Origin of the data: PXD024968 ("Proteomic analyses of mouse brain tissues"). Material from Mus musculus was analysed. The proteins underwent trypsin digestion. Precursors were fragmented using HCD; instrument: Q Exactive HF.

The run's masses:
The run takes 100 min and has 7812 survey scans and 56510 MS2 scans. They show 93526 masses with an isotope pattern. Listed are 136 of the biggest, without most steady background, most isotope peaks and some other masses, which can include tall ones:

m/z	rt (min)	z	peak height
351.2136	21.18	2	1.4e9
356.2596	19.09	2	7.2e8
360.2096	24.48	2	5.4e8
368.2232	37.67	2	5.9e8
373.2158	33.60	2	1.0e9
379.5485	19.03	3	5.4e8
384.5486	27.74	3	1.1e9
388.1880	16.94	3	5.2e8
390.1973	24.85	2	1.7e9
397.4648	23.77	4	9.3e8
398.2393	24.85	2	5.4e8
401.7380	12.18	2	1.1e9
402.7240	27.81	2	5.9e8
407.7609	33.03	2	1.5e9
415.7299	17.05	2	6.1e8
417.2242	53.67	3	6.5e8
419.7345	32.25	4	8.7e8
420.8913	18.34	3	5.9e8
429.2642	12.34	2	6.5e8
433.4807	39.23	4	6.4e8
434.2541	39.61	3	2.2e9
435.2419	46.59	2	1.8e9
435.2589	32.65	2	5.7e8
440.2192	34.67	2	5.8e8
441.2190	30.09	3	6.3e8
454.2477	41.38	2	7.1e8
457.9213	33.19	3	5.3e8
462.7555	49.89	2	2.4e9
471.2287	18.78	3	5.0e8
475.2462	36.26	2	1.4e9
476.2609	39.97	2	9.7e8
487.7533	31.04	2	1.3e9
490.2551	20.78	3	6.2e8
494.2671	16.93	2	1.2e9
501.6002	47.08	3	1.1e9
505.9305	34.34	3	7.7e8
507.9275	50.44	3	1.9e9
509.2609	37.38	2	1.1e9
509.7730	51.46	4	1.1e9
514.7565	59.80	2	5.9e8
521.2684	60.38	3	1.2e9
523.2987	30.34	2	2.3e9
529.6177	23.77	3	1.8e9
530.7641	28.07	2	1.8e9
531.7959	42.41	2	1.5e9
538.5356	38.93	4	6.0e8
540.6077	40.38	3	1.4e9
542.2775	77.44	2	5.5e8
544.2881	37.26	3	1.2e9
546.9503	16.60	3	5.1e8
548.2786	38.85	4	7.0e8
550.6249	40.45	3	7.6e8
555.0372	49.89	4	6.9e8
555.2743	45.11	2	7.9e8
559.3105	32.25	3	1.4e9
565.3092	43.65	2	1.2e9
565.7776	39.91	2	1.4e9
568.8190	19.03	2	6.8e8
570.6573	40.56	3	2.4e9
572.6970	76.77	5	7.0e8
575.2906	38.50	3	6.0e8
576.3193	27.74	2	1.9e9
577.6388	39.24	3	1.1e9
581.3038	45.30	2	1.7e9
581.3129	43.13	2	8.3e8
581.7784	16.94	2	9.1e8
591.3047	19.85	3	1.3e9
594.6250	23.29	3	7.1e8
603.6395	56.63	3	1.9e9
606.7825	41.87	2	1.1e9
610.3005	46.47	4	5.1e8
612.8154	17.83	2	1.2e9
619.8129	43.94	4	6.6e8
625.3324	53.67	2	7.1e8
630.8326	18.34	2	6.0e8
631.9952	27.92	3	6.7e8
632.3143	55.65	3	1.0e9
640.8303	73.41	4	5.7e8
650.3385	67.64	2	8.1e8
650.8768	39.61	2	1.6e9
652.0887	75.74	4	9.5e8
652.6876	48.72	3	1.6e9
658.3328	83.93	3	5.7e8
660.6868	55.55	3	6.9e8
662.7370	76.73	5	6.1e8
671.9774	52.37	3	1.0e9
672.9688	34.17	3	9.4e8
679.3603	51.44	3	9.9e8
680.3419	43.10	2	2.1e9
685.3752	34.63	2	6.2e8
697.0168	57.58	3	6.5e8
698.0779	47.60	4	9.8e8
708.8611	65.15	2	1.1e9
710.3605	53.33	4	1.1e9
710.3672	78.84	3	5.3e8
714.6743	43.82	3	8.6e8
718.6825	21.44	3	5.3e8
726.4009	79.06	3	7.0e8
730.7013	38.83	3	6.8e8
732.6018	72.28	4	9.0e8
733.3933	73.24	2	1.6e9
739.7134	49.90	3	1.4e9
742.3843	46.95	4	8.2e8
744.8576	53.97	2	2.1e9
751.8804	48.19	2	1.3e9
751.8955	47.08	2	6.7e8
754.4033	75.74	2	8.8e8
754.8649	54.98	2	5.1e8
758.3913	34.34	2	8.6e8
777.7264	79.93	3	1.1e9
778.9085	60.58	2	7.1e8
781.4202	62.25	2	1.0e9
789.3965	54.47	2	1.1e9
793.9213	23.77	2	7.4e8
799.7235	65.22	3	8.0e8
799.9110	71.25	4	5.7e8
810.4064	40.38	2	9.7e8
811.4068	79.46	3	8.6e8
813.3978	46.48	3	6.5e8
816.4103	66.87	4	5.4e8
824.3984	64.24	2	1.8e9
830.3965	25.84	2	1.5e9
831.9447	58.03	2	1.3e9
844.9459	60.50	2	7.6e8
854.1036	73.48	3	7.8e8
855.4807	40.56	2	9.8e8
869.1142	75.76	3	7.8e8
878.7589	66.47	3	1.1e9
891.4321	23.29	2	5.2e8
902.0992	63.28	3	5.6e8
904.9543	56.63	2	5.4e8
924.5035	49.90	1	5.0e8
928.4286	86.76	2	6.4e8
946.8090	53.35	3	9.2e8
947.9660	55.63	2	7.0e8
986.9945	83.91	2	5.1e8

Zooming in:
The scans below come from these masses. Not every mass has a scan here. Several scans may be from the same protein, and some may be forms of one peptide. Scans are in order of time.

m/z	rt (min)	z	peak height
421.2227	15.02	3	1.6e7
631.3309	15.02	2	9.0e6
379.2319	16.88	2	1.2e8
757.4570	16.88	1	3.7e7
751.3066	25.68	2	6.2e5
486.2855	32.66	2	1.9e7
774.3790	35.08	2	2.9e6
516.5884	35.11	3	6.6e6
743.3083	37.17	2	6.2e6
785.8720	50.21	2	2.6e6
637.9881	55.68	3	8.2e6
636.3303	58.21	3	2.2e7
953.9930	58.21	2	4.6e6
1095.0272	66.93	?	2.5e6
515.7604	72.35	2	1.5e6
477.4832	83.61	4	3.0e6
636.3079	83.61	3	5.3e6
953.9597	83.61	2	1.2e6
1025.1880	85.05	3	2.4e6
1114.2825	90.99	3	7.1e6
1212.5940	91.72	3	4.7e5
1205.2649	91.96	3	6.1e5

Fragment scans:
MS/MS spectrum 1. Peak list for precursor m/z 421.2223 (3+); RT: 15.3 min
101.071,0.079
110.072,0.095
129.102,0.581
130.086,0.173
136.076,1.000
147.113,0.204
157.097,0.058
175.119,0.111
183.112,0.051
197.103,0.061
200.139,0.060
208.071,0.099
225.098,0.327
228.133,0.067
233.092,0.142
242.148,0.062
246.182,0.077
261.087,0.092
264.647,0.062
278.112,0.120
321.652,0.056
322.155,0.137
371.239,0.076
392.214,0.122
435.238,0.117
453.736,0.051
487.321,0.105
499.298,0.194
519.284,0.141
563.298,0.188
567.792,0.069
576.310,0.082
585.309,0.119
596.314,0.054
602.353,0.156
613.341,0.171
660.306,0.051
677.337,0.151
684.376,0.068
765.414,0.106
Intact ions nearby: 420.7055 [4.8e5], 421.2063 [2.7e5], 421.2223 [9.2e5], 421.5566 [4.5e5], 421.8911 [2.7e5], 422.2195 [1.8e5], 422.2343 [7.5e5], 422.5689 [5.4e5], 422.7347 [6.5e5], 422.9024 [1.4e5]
Fragment assignments: 136.076 [Y immonium] | 129.102 [y1-H2O] | 225.098 [b2] | 147.113 [y1] | 130.086 [y1-NH3] | 602.353 [y5] | 519.284 [y9²⁺] | 392.214 [y10³⁺] | 765.414 [y6] | 487.321 [y4] | 110.072 [H immonium] | 101.071 [Q immonium] | 246.182 [y2] | 228.133 [int. QV] | 242.148 [int. LQ] | 197.103 [a2] | 200.139 [int. QV-CO] | 321.652 [b6-H2O²⁺] | 660.306 [b6]
Putative IDs:
1) SHSGKYDLQVK - 0.99
Source protein: Myosin-binding protein C, slow-type (Mybpc1, A0A571BEN1)

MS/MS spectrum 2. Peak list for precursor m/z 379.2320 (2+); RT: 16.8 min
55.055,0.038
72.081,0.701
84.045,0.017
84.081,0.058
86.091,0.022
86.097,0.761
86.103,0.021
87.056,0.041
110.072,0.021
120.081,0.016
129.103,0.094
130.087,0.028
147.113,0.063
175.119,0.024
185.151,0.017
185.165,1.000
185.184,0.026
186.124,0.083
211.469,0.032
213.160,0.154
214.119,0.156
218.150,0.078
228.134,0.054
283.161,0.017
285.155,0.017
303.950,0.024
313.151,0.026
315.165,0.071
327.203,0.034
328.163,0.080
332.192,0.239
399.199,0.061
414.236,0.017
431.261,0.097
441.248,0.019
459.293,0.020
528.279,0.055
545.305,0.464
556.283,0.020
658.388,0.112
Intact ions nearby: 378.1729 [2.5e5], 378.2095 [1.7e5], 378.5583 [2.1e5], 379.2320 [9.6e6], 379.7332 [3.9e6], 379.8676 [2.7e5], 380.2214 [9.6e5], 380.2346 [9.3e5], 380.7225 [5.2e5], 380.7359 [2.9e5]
Fragment assignments: 185.165 [a2] | 86.097 [L/I immonium] | 72.081 [V immonium] | 545.305 [y5] | 332.192 [y3] | 214.119 [int. NV] | 213.160 [b2] | 658.388 [y6] | 431.261 [y4] | 129.103 [y1-H2O] | 186.124 [int. NV-CO] | 328.163 [int. NVN] | 218.150 [y2] | 315.165 [y3-NH3] | 147.113 [y1] | 399.199 [int. NVNA] | 84.081 [K-NH3 immonium] | 528.279 [y5-NH3] | 228.134 [int. IN] | 87.056 [N immonium] | 327.203 [b3] | 130.087 [y1-NH3] | 441.248 [int. INVN] | 414.236 [y4-NH3] | 285.155 [int. VNA]
Putative IDs:
1) VINVNAK - 0.99
Source protein: Calsequestrin-1 (Casq1, O09165)

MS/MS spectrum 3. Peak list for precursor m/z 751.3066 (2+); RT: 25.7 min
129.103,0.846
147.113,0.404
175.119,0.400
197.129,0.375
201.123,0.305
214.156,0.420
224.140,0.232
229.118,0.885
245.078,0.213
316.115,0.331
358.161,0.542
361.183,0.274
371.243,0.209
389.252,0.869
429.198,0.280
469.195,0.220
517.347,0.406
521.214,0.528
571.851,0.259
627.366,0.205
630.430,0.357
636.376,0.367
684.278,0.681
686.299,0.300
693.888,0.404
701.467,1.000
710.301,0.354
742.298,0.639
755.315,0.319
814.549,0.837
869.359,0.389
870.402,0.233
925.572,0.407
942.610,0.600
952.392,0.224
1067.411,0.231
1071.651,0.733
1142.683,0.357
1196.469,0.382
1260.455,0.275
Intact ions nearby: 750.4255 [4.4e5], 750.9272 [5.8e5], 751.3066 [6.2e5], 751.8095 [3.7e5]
Fragment assignments: 684.278 [y5] | 742.298 [parent-H2O²⁺] | 521.214 [y4] | 214.156 [a2] | 175.119 [y1] | 869.359 [y7] | 1196.469 [y10-CH4SO] | 755.315 [y6] | 1260.455 [y10] | 361.183 [y3] | 224.140 [b2-H2O] | 952.392 [y8-CH4SO] | 469.195 [b4-NH3]
Putative IDs:
1) QLEDM[Oxidation]NAYC[Carbamidomethyl]GER - 0.99
Source protein: Myosin-binding protein C, slow-type (Mybpc1, A0A571BEN1)
Probable co-eluting peptide: LDEAEQLALKGGKK (2+), giving 147.113 [y1] | 229.118 [b2] | 358.161 [b3] | 389.252 [y4] | 429.198 [b4] | 517.347 [y5] | 630.430 [y6] | 686.299 [b6] | 701.467 [y7] | 814.549 [y8] | 942.610 [y9] | 1071.651 [y10] | 1142.683 [y11]

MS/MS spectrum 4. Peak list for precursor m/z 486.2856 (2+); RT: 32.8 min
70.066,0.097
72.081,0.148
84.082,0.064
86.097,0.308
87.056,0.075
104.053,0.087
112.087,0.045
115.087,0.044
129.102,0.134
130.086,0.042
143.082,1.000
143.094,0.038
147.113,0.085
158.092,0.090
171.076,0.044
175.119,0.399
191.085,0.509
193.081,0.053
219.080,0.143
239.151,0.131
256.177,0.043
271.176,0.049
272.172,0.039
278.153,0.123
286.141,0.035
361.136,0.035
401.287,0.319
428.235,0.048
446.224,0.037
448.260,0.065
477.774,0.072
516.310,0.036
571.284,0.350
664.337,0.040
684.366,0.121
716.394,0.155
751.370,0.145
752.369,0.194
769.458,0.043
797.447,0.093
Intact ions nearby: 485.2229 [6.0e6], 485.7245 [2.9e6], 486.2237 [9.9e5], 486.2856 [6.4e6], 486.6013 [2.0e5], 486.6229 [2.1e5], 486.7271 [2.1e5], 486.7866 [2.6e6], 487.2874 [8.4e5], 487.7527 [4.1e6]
Fragment assignments: 175.119 [y1] | 571.284 [b5] | 401.287 [y3] | 86.097 [L/I immonium] | 716.394 [y6] | 72.081 [V immonium] | 239.151 [b2-NH3] | 684.366 [b6] | 797.447 [b7] | 158.092 [y1-NH3] | 477.774 [parent-NH3²⁺] | 271.176 [y2-NH3] | 428.235 [y7-NH3²⁺] | 112.087 [R-NH3 immonium] | 769.458 [a7] | 256.177 [b2] | 516.310 [y4] | 286.141 [b5²⁺]
Putative IDs:
1) VRAEDLLR - 0.99
Source protein: Myosin-binding protein C, slow-type (Mybpc1, A0A571BEN1)

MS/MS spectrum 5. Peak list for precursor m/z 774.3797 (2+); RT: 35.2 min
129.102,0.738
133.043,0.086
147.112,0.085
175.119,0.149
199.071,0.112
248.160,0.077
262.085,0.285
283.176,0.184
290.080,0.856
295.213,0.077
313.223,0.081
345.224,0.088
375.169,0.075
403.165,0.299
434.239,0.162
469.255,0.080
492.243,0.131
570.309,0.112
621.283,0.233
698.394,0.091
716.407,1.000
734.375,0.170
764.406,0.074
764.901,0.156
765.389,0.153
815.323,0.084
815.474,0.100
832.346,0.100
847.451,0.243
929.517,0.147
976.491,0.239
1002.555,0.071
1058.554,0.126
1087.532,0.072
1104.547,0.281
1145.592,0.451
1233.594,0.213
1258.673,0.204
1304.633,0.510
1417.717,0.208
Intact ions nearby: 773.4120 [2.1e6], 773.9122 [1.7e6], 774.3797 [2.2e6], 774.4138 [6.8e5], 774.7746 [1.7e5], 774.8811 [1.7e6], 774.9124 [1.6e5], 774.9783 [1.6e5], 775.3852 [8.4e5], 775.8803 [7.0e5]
Fragment assignments: 716.407 [y6] | 290.080 [b2] | 129.102 [y1-H2O] | 1145.592 [y10] | 403.165 [b3] | 262.085 [a2] | 1258.673 [y11] | 283.176 [int. PGK] | 434.239 [y3] | 929.517 [y8] | 1058.554 [y9] | 815.474 [y7] | 832.346 [b7] | 698.394 [y6-H2O] | 133.043 [a1] | 147.112 [y1] | 815.323 [b7-NH3] | 469.255 [int. PGKW] | 248.160 [y2] | 375.169 [a3]
Putative IDs:
1) C[Carbamidomethyl]EISENVPGKWTK - 0.99
Source protein: Myosin-binding protein C, slow-type (Mybpc1, A0A571BEN1)
Probable co-eluting peptide: KLAEQELIETSER (2+), giving 175.119 [y1] | 313.223 [b3] | 492.243 [y4] | 621.283 [y5] | 847.451 [y7] | 976.491 [y8] | 1104.547 [y9] | 1233.594 [y10] | 1304.633 [y11] | 1417.717 [y12]

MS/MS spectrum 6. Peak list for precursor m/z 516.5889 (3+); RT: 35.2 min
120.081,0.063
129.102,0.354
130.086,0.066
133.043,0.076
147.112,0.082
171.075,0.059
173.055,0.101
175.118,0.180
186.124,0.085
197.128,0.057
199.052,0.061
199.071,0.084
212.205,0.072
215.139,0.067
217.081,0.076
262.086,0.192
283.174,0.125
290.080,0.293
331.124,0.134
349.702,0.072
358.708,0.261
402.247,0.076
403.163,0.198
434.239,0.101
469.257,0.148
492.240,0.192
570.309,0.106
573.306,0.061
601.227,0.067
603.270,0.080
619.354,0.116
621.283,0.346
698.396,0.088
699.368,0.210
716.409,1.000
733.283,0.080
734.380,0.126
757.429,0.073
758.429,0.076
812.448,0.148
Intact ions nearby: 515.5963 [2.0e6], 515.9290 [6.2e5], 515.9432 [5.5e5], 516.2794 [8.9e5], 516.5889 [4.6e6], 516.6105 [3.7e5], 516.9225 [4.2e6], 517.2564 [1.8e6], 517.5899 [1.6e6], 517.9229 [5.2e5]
Same neutral mass as scan 5, in a different charge state and at about the same time. The peaks in common include scan 5's b2, b3, y1, y3 and y6.
Fragment assignments: 716.409 [y6] | 129.102 [y1-H2O] | 290.080 [b2] | 358.708 [y6²⁺] | 403.163 [b3] | 262.086 [a2] | 469.257 [int. PGKW] | 331.124 [int. SEN] | 283.174 [int. PGK] | 619.354 [y5] | 434.239 [y3] | 698.396 [y6-H2O] | 186.124 [int. GK] | 199.071 [int. SE-H2O] | 147.112 [y1] | 733.283 [b6] | 133.043 [a1] | 217.081 [int. SE] | 349.702 [y6-H2O²⁺] | 601.227 [b5-H2O] | 130.086 [y1-NH3] | 573.306 [y10²⁺] | 197.128 [int. VP]
Putative IDs:
1) C[Carbamidomethyl]EISENVPGKWTK - 0.99
Source protein: Myosin-binding protein C, slow-type (Mybpc1, A0A571BEN1)

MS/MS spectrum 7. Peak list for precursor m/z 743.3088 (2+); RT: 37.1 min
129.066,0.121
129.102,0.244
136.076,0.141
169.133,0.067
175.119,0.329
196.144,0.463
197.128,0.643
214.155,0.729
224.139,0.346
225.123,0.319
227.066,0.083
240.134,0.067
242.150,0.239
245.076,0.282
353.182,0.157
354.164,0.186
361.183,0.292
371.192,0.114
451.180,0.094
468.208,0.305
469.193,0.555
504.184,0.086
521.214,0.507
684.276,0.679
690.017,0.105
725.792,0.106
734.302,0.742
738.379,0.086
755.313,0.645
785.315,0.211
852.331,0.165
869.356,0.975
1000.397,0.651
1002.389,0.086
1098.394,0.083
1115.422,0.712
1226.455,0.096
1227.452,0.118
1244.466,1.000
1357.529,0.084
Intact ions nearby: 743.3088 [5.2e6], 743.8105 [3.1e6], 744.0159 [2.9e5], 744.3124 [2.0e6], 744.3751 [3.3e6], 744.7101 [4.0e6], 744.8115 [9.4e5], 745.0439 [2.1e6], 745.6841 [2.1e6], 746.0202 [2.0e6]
Compared with scan 3, this peptide measures about 16.00 Da lighter. Shared peaks include that scan's y1, y3, y4, y5, y6 and y7. Shifted by that mass: that scan's y10 to 1244.466.
Fragment assignments: 1244.466 [y10] | 869.356 [y7] | 734.302 [parent-H2O²⁺] | 214.155 [a2] | 1115.422 [y9] | 684.276 [y5] | 1000.397 [y8] | 755.313 [y6] | 469.193 [b4-NH3] | 521.214 [y4] | 224.139 [b2-H2O] | 175.119 [y1] | 225.123 [b2-NH3] | 468.208 [b4-H2O] | 361.183 [y3] | 245.076 [int. ED] | 242.150 [b2] | 785.315 [b7-NH3] | 354.164 [b3-NH3] | 852.331 [y7-NH3] | 353.182 [b3-H2O] | 136.076 [Y immonium] | 1227.452 [y10-H2O iso1] | 371.192 [b3] | 1226.455 [y10-H2O] | 504.184 [y4-NH3] | 1098.394 [y9-NH3] | 227.066 [int. ED-H2O]
Putative IDs:
1) QLEDMNAYC[Carbamidomethyl]GER - 0.99
Source protein: Myosin-binding protein C, slow-type (Mybpc1, A0A571BEN1)

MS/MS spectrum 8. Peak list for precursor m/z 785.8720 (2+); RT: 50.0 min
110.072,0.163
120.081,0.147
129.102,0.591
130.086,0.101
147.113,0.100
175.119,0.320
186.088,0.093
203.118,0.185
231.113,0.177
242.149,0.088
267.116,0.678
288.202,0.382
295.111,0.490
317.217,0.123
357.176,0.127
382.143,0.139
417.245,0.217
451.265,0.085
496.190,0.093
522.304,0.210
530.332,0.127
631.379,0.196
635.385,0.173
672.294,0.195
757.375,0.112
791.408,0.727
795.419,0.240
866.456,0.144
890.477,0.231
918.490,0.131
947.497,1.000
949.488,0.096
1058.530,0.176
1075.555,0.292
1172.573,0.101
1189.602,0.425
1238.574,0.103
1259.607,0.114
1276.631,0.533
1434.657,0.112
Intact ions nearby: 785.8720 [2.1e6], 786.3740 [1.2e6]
Fragment assignments: 947.497 [y8] | 791.408 [y6] | 267.116 [a2] | 1276.631 [y11] | 295.111 [b2] | 1189.602 [y10] | 288.202 [y2] | 175.119 [y1] | 1075.555 [y9] | 890.477 [y7] | 417.245 [y3] | 631.379 [y5] | 231.113 [b2-CH4SO] | 1058.530 [y9-NH3] | 120.081 [F immonium] | 382.143 [b3] | 530.332 [y4] | 1259.607 [y11-NH3] | 1172.573 [y10-NH3] | 496.190 [b4] | 186.088 [int. QG]
Putative IDs:
1) M[Oxidation]FSNQGVC[Carbamidomethyl]TLEIR - 0.99
Source protein: Myosin-binding protein C, slow-type (Mybpc1, A0A571BEN1)

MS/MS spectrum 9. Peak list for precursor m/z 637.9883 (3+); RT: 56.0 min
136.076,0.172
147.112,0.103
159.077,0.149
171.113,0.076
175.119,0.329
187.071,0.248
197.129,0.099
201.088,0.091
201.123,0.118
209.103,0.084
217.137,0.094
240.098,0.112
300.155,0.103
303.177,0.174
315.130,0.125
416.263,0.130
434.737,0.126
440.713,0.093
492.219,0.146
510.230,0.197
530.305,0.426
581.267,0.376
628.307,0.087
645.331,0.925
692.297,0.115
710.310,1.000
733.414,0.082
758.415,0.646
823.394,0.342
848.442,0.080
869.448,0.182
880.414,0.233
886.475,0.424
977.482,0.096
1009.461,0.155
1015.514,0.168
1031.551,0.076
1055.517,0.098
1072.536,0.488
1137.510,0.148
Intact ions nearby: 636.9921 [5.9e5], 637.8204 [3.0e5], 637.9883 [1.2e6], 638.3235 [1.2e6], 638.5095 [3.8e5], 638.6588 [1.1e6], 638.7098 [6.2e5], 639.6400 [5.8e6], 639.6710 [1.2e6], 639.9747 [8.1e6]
Fragment assignments: -
Putative IDs: none found

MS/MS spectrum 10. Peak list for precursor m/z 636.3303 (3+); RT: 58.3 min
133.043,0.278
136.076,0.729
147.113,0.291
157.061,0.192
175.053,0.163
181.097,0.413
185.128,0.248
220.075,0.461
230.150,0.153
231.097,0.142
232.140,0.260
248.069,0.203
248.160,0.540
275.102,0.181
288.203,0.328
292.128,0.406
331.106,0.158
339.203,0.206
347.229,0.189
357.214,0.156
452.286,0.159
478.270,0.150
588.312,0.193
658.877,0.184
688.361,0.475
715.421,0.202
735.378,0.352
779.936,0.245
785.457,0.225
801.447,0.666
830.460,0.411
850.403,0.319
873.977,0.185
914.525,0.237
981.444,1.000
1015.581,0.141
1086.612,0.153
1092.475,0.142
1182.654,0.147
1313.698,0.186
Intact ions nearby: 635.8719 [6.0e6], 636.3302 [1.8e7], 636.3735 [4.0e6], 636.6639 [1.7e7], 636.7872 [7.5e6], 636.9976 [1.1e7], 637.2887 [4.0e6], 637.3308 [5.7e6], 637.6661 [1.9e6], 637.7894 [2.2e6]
Fragment assignments: 248.160 [y2] | 220.075 [a2] | 830.460 [y14²⁺] | 147.113 [y1] | 133.043 [a1] | 779.936 [y13²⁺] | 785.457 [y7] | 248.069 [b2] | 715.421 [y12²⁺] | 347.229 [y3] | 873.977 [y15²⁺] | 658.877 [y11²⁺] | 331.106 [b3-H2O] | 230.150 [y2-H2O] | 478.270 [y4]
Putative IDs:
1) C[Carbamidomethyl]STELFVREPPIMVTK - 0.99
Source protein: Myosin-binding protein C, slow-type (Mybpc1, A0A571BEN1)
Probable co-eluting peptide: IAATILTSPDLR (2+), giving 185.128 [b2] | 288.203 [y2] | 357.214 [b4] | 688.361 [y6] | 801.447 [y7] | 914.525 [y8] | 1015.581 [y9] | 1086.612 [y10]

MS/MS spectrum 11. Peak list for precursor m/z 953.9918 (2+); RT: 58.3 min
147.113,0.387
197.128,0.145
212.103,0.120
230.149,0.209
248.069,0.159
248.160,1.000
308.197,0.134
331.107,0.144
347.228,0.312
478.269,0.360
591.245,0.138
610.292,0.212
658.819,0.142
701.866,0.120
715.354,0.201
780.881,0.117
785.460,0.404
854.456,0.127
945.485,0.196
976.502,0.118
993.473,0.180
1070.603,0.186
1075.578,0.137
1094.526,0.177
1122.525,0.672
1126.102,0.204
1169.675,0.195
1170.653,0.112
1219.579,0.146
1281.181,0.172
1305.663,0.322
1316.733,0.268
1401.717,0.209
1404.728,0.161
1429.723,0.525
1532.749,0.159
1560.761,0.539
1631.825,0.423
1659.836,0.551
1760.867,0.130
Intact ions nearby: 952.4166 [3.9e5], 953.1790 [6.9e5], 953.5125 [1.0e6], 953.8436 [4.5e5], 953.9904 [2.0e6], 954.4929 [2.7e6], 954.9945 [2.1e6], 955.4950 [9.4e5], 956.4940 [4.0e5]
Same neutral mass as scan 10, at another charge and at about the same time. Shared peaks include that scan's b2, y1, y2, y3, y4 and y7.
Fragment assignments: 248.160 [y2] | 1122.525 [b9] | 1659.836 [b14] | 1560.761 [b13] | 1429.723 [b12] | 1631.825 [a14] | 785.460 [y7] | 147.113 [y1] | 478.269 [y4] | 347.228 [y3] | 1316.733 [y11] | 610.292 [b10²⁺] | 1401.717 [a12] | 230.149 [y2-H2O] | 715.354 [b12²⁺] | 945.485 [parent-NH3²⁺] | 1169.675 [y10] | 1070.603 [y9] | 993.473 [b8] | 1094.526 [a9] | 248.069 [b2] | 1219.579 [b10] | 331.107 [b3-H2O] | 658.819 [b11²⁺] | 591.245 [b5] | 308.197 [int. PPI] | 1760.867 [b15] | 780.881 [b13²⁺]
Putative IDs:
1) C[Carbamidomethyl]STELFVREPPIMVTK - 0.99
Source protein: Myosin-binding protein C, slow-type (Mybpc1, A0A571BEN1)

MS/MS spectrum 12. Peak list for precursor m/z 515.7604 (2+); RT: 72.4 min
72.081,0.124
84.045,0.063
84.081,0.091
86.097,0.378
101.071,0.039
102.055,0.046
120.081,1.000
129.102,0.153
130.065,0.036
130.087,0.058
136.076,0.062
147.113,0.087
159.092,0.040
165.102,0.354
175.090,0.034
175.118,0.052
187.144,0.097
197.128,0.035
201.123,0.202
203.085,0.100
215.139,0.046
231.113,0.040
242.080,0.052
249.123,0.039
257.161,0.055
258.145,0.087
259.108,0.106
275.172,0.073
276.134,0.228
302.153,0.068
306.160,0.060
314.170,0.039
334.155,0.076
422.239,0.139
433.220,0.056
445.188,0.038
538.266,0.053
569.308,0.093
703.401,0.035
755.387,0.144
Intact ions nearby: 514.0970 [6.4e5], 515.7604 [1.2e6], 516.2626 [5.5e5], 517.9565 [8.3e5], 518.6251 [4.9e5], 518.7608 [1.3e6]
Fragment assignments: 120.081 [F immonium] | 276.134 [b2] | 129.102 [y1-H2O] | 755.387 [y5] | 422.239 [y3] | 259.108 [b2-NH3] | 569.308 [y4] | 84.081 [K-NH3 immonium] | 258.145 [y2-NH3] | 147.113 [y1] | 334.155 [int. WF] | 275.172 [y2] | 84.045 [Q-NH3 immonium] | 306.160 [int. WF-CO] | 130.087 [y1-NH3] | 257.161 [y2-H2O] | 159.092 [W immonium] | 101.071 [Q immonium] | 445.188 [b3-NH3]
Putative IDs:
1) FQWFFQK - 0.99
Source protein: Myomesin-3 (Myom3, A2ABU4)

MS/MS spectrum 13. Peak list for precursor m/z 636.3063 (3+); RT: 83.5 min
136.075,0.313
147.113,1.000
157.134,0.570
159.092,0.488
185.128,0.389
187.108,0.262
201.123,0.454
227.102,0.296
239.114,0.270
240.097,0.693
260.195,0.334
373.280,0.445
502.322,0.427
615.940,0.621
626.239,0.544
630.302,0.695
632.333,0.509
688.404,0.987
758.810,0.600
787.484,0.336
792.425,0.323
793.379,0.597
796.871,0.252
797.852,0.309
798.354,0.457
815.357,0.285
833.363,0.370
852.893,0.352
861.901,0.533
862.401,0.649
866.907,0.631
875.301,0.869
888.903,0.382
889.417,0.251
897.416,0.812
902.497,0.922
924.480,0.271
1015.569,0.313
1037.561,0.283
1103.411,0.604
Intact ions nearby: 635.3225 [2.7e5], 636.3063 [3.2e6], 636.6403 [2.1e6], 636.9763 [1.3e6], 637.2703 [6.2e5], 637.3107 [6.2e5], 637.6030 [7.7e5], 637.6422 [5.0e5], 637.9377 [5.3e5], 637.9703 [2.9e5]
Fragment assignments: 147.113 [y1] | 688.404 [y5] | 630.302 [parent-H2O³⁺] | 240.097 [b2-NH3] | 1103.411 [b9-NH3] | 626.239 [b5-H2O] | 632.333 [y10²⁺] | 159.092 [W immonium] | 373.280 [y3] | 502.322 [y4] | 260.195 [y2] | 227.102 [int. EP] | 1037.561 [y8] | 924.480 [y7] | 239.114 [b2-H2O]
Putative IDs:
1) QQEEEPEIDVWELLK with a sodium ion in place of a proton (+21.982 Da) (unlocalised) - 0.90
Source protein: Myosin-binding protein C, slow-type (Mybpc1, A0A571BEN1)

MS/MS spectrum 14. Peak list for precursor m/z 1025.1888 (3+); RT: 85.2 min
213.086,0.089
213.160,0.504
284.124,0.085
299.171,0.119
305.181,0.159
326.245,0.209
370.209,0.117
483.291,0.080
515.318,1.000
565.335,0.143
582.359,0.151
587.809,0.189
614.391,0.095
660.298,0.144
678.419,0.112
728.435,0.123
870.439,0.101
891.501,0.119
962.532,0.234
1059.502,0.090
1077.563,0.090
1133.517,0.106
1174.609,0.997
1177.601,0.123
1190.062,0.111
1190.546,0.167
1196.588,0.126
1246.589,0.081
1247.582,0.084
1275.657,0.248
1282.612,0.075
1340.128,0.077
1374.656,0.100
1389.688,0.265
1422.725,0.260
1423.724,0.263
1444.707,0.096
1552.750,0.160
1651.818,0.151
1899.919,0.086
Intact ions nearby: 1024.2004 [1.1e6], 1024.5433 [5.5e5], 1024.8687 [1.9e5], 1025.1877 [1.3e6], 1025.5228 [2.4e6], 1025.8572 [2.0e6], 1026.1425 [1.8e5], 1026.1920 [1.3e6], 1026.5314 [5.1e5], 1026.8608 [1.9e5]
Fragment assignments: 515.318 [y5] | 1174.609 [y11] | 213.160 [b2] | 1389.688 [b13] | 1423.724 [y13 iso1] | 1422.725 [y13] | 1275.657 [y12] | 962.532 [y9] | 326.245 [b3] | 587.809 [y11²⁺] | 1552.750 [b14] | 305.181 [y3] | 582.359 [b6] | 1651.818 [b15] | 660.298 [int. PDAYNV] | 565.335 [b6-NH3] | 728.435 [y7] | 891.501 [y8] | 299.171 [int. IAN] | 370.209 [int. IANA] | 678.419 [b7-NH3] | 1190.062 [y21²⁺] | 1133.517 [y20²⁺] | 1374.656 [y25²⁺] | 614.391 [y6] | 1077.563 [y10] | 213.086 [int. PD] | 1899.919 [b17] | 284.124 [int. PDA] | 1246.589 [y22²⁺]
Putative IDs:
1) LVIANALIEDEGEYVFTPDAYNVPLSAK, carrying a sodium ion in place of a proton (+21.982 Da) at an undetermined site - 0.90
Source protein: Myosin-binding protein C, slow-type (Mybpc1, A0A571BEN1)

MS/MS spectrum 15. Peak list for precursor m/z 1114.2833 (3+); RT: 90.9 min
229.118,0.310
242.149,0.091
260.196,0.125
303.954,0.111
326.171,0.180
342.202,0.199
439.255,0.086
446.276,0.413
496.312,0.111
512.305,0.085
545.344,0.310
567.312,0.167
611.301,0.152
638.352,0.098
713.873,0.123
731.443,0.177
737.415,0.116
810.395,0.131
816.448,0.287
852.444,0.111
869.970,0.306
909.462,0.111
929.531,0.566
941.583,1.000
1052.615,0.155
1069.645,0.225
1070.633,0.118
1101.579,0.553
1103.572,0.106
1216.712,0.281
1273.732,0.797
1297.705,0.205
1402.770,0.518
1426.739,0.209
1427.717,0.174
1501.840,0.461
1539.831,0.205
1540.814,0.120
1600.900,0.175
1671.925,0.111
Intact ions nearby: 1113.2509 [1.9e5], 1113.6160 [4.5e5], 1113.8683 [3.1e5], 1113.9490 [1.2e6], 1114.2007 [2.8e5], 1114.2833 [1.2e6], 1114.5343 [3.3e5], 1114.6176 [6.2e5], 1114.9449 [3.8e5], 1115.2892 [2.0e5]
Fragment assignments: -
Putative IDs: not identified
A peptide near this m/z would explain some peaks: KLSDASTLIGDPVELQAVVEGFQPISVVWLK (3+), giving 260.196 [y2] | 446.276 [y3] | 545.344 [y4] | 731.443 [y6] | 816.448 [b8] | 929.531 [b9] | 941.583 [y8] | 1069.645 [y9] | 1101.579 [b11] | 1216.712 [y10] | 1273.732 [y11] | 1297.705 [b13] | 1402.770 [y12] | 1426.739 [b14] | 1501.840 [y13] | 1539.831 [b15] | 1600.900 [y14]

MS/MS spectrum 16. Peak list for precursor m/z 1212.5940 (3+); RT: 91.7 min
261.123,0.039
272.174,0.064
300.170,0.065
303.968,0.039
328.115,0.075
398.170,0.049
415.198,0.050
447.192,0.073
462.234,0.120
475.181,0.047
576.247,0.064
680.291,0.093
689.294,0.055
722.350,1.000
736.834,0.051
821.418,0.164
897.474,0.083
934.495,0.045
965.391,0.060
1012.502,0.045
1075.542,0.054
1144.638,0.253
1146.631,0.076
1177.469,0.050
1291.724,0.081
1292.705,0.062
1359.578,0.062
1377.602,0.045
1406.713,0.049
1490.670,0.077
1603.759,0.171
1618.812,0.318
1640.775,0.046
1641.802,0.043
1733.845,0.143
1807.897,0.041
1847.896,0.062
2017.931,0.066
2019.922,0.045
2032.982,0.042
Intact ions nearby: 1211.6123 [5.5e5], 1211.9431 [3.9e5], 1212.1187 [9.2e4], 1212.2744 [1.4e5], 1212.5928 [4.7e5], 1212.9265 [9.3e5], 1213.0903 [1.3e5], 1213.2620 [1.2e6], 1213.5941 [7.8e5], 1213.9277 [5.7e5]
Fragment assignments: 722.350 [y5] | 1618.812 [y13] | 1144.638 [y9] | 1603.759 [b15] | 821.418 [y6] | 1733.845 [y14] | 462.234 [y3] | 1490.670 [b14] | 328.115 [int. DPD] | 2017.931 [b18] | 300.170 [int. IW] | 576.247 [int. PYWE] | 272.174 [int. IW-CO] | 1359.578 [b13-H2O] | 965.391 [b9] | 415.198 [int. WID] | 1177.469 [b11] | 475.181 [int. PDDF] | 934.495 [y7] | 1377.602 [b13] | 2032.982 [y16] | 261.123 [int. PY]
Putative IDs:
1) AVAQDNTENPDLSIIWIDPDDFPLLVPYWEK, carrying a sodium ion in place of a proton (+21.982 Da) at an undetermined site - 0.40
Source protein: Calsequestrin-1 (Casq1, O09165), if the peptide is right

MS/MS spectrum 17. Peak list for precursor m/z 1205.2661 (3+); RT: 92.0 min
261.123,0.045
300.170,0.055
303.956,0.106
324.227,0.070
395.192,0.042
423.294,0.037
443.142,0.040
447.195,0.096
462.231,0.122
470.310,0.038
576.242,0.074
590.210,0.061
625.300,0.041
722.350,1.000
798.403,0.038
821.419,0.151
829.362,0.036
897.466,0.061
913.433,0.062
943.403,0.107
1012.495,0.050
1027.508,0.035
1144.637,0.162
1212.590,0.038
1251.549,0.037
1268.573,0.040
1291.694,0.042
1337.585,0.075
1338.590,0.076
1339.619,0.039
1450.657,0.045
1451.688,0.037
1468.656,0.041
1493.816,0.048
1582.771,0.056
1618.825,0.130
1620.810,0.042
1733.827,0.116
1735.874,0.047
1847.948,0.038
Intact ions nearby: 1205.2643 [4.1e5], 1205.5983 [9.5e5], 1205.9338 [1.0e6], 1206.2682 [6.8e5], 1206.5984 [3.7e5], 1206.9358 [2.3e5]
Fragment assignments: 722.350 [y5] | 1144.637 [y9] | 821.419 [y6] | 1618.825 [y13] | 462.231 [y3] | 1733.827 [y14] | 943.403 [b9] | 1338.590 [b13-NH3] | 1337.585 [b13-H2O] | 576.242 [int. PYWE] | 324.227 [int. PLL] | 300.170 [int. IW] | 261.123 [int. PY] | 1450.657 [b14-H2O] | 1291.694 [y10] | 625.300 [y4] | 443.142 [int. DPDD] | 1268.573 [b12] | 423.294 [int. PLLV] | 1251.549 [b12-NH3] | 1451.688 [b14-NH3] | 829.362 [b8]
Putative IDs:
1) AVAQDNTENPDLSIIWIDPDDFPLLVPYWEK - 0.90
Source protein: Calsequestrin-1 (Casq1, O09165)

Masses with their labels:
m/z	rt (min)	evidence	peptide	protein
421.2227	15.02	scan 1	SHSGKYDLQVK	Mybpc1
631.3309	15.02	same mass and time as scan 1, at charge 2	SHSGKYDLQVK	Mybpc1
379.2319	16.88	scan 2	VINVNAK	Casq1
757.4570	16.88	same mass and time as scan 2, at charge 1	VINVNAK	Casq1
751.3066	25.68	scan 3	QLEDM[Oxidation]NAYC[Carbamidomethyl]GER	Mybpc1
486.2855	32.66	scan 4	VRAEDLLR	Mybpc1
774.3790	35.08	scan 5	C[Carbamidomethyl]EISENVPGKWTK	Mybpc1
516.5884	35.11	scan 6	C[Carbamidomethyl]EISENVPGKWTK	Mybpc1
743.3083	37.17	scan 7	QLEDMNAYC[Carbamidomethyl]GER	Mybpc1
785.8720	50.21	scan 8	M[Oxidation]FSNQGVC[Carbamidomethyl]TLEIR	Mybpc1
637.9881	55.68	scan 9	not assigned	-
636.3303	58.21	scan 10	C[Carbamidomethyl]STELFVREPPIMVTK	Mybpc1
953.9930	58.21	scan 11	C[Carbamidomethyl]STELFVREPPIMVTK	Mybpc1
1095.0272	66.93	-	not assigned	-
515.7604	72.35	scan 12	FQWFFQK	Myom3
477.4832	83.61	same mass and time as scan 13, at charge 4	QQEEEPEIDVWELLK, carrying a sodium ion in place of a proton (+21.982 Da) at an undetermined site	Mybpc1
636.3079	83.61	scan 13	QQEEEPEIDVWELLK with a sodium ion in place of a proton (+21.982 Da); the site is not settled	Mybpc1
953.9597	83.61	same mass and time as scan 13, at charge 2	QQEEEPEIDVWELLK plus a sodium ion in place of a proton (+21.982 Da), site not determined	Mybpc1
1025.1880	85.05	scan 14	LVIANALIEDEGEYVFTPDAYNVPLSAK and a sodium ion in place of a proton (+21.982 Da), position not fixed by the fragments	Mybpc1
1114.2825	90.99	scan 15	not assigned	-
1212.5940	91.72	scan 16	AVAQDNTENPDLSIIWIDPDDFPLLVPYWEK + a sodium ion in place of a proton (+21.982 Da) (site open) (only a guess)	Casq1, if the peptide is right
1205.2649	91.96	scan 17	AVAQDNTENPDLSIIWIDPDDFPLLVPYWEK	Casq1

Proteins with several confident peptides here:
- Scans 1, 3, 4, 5, 6, 7, 8, 10, 11, 13 and 14: 8 peptides of Myosin-binding protein C, slow-type (Mybpc1, A0A571BEN1). These scans cover residues 68-75, 188-202, 318-345, 441-453, 475-502, 873-883 and 1064-1076 of its 1139 residues.
- Scans 2 and 17: 2 peptides of Calsequestrin-1 (Casq1, O09165). These scans cover residues 49-55 and 305-335 of its 405 residues. Scan 16 may belong here too.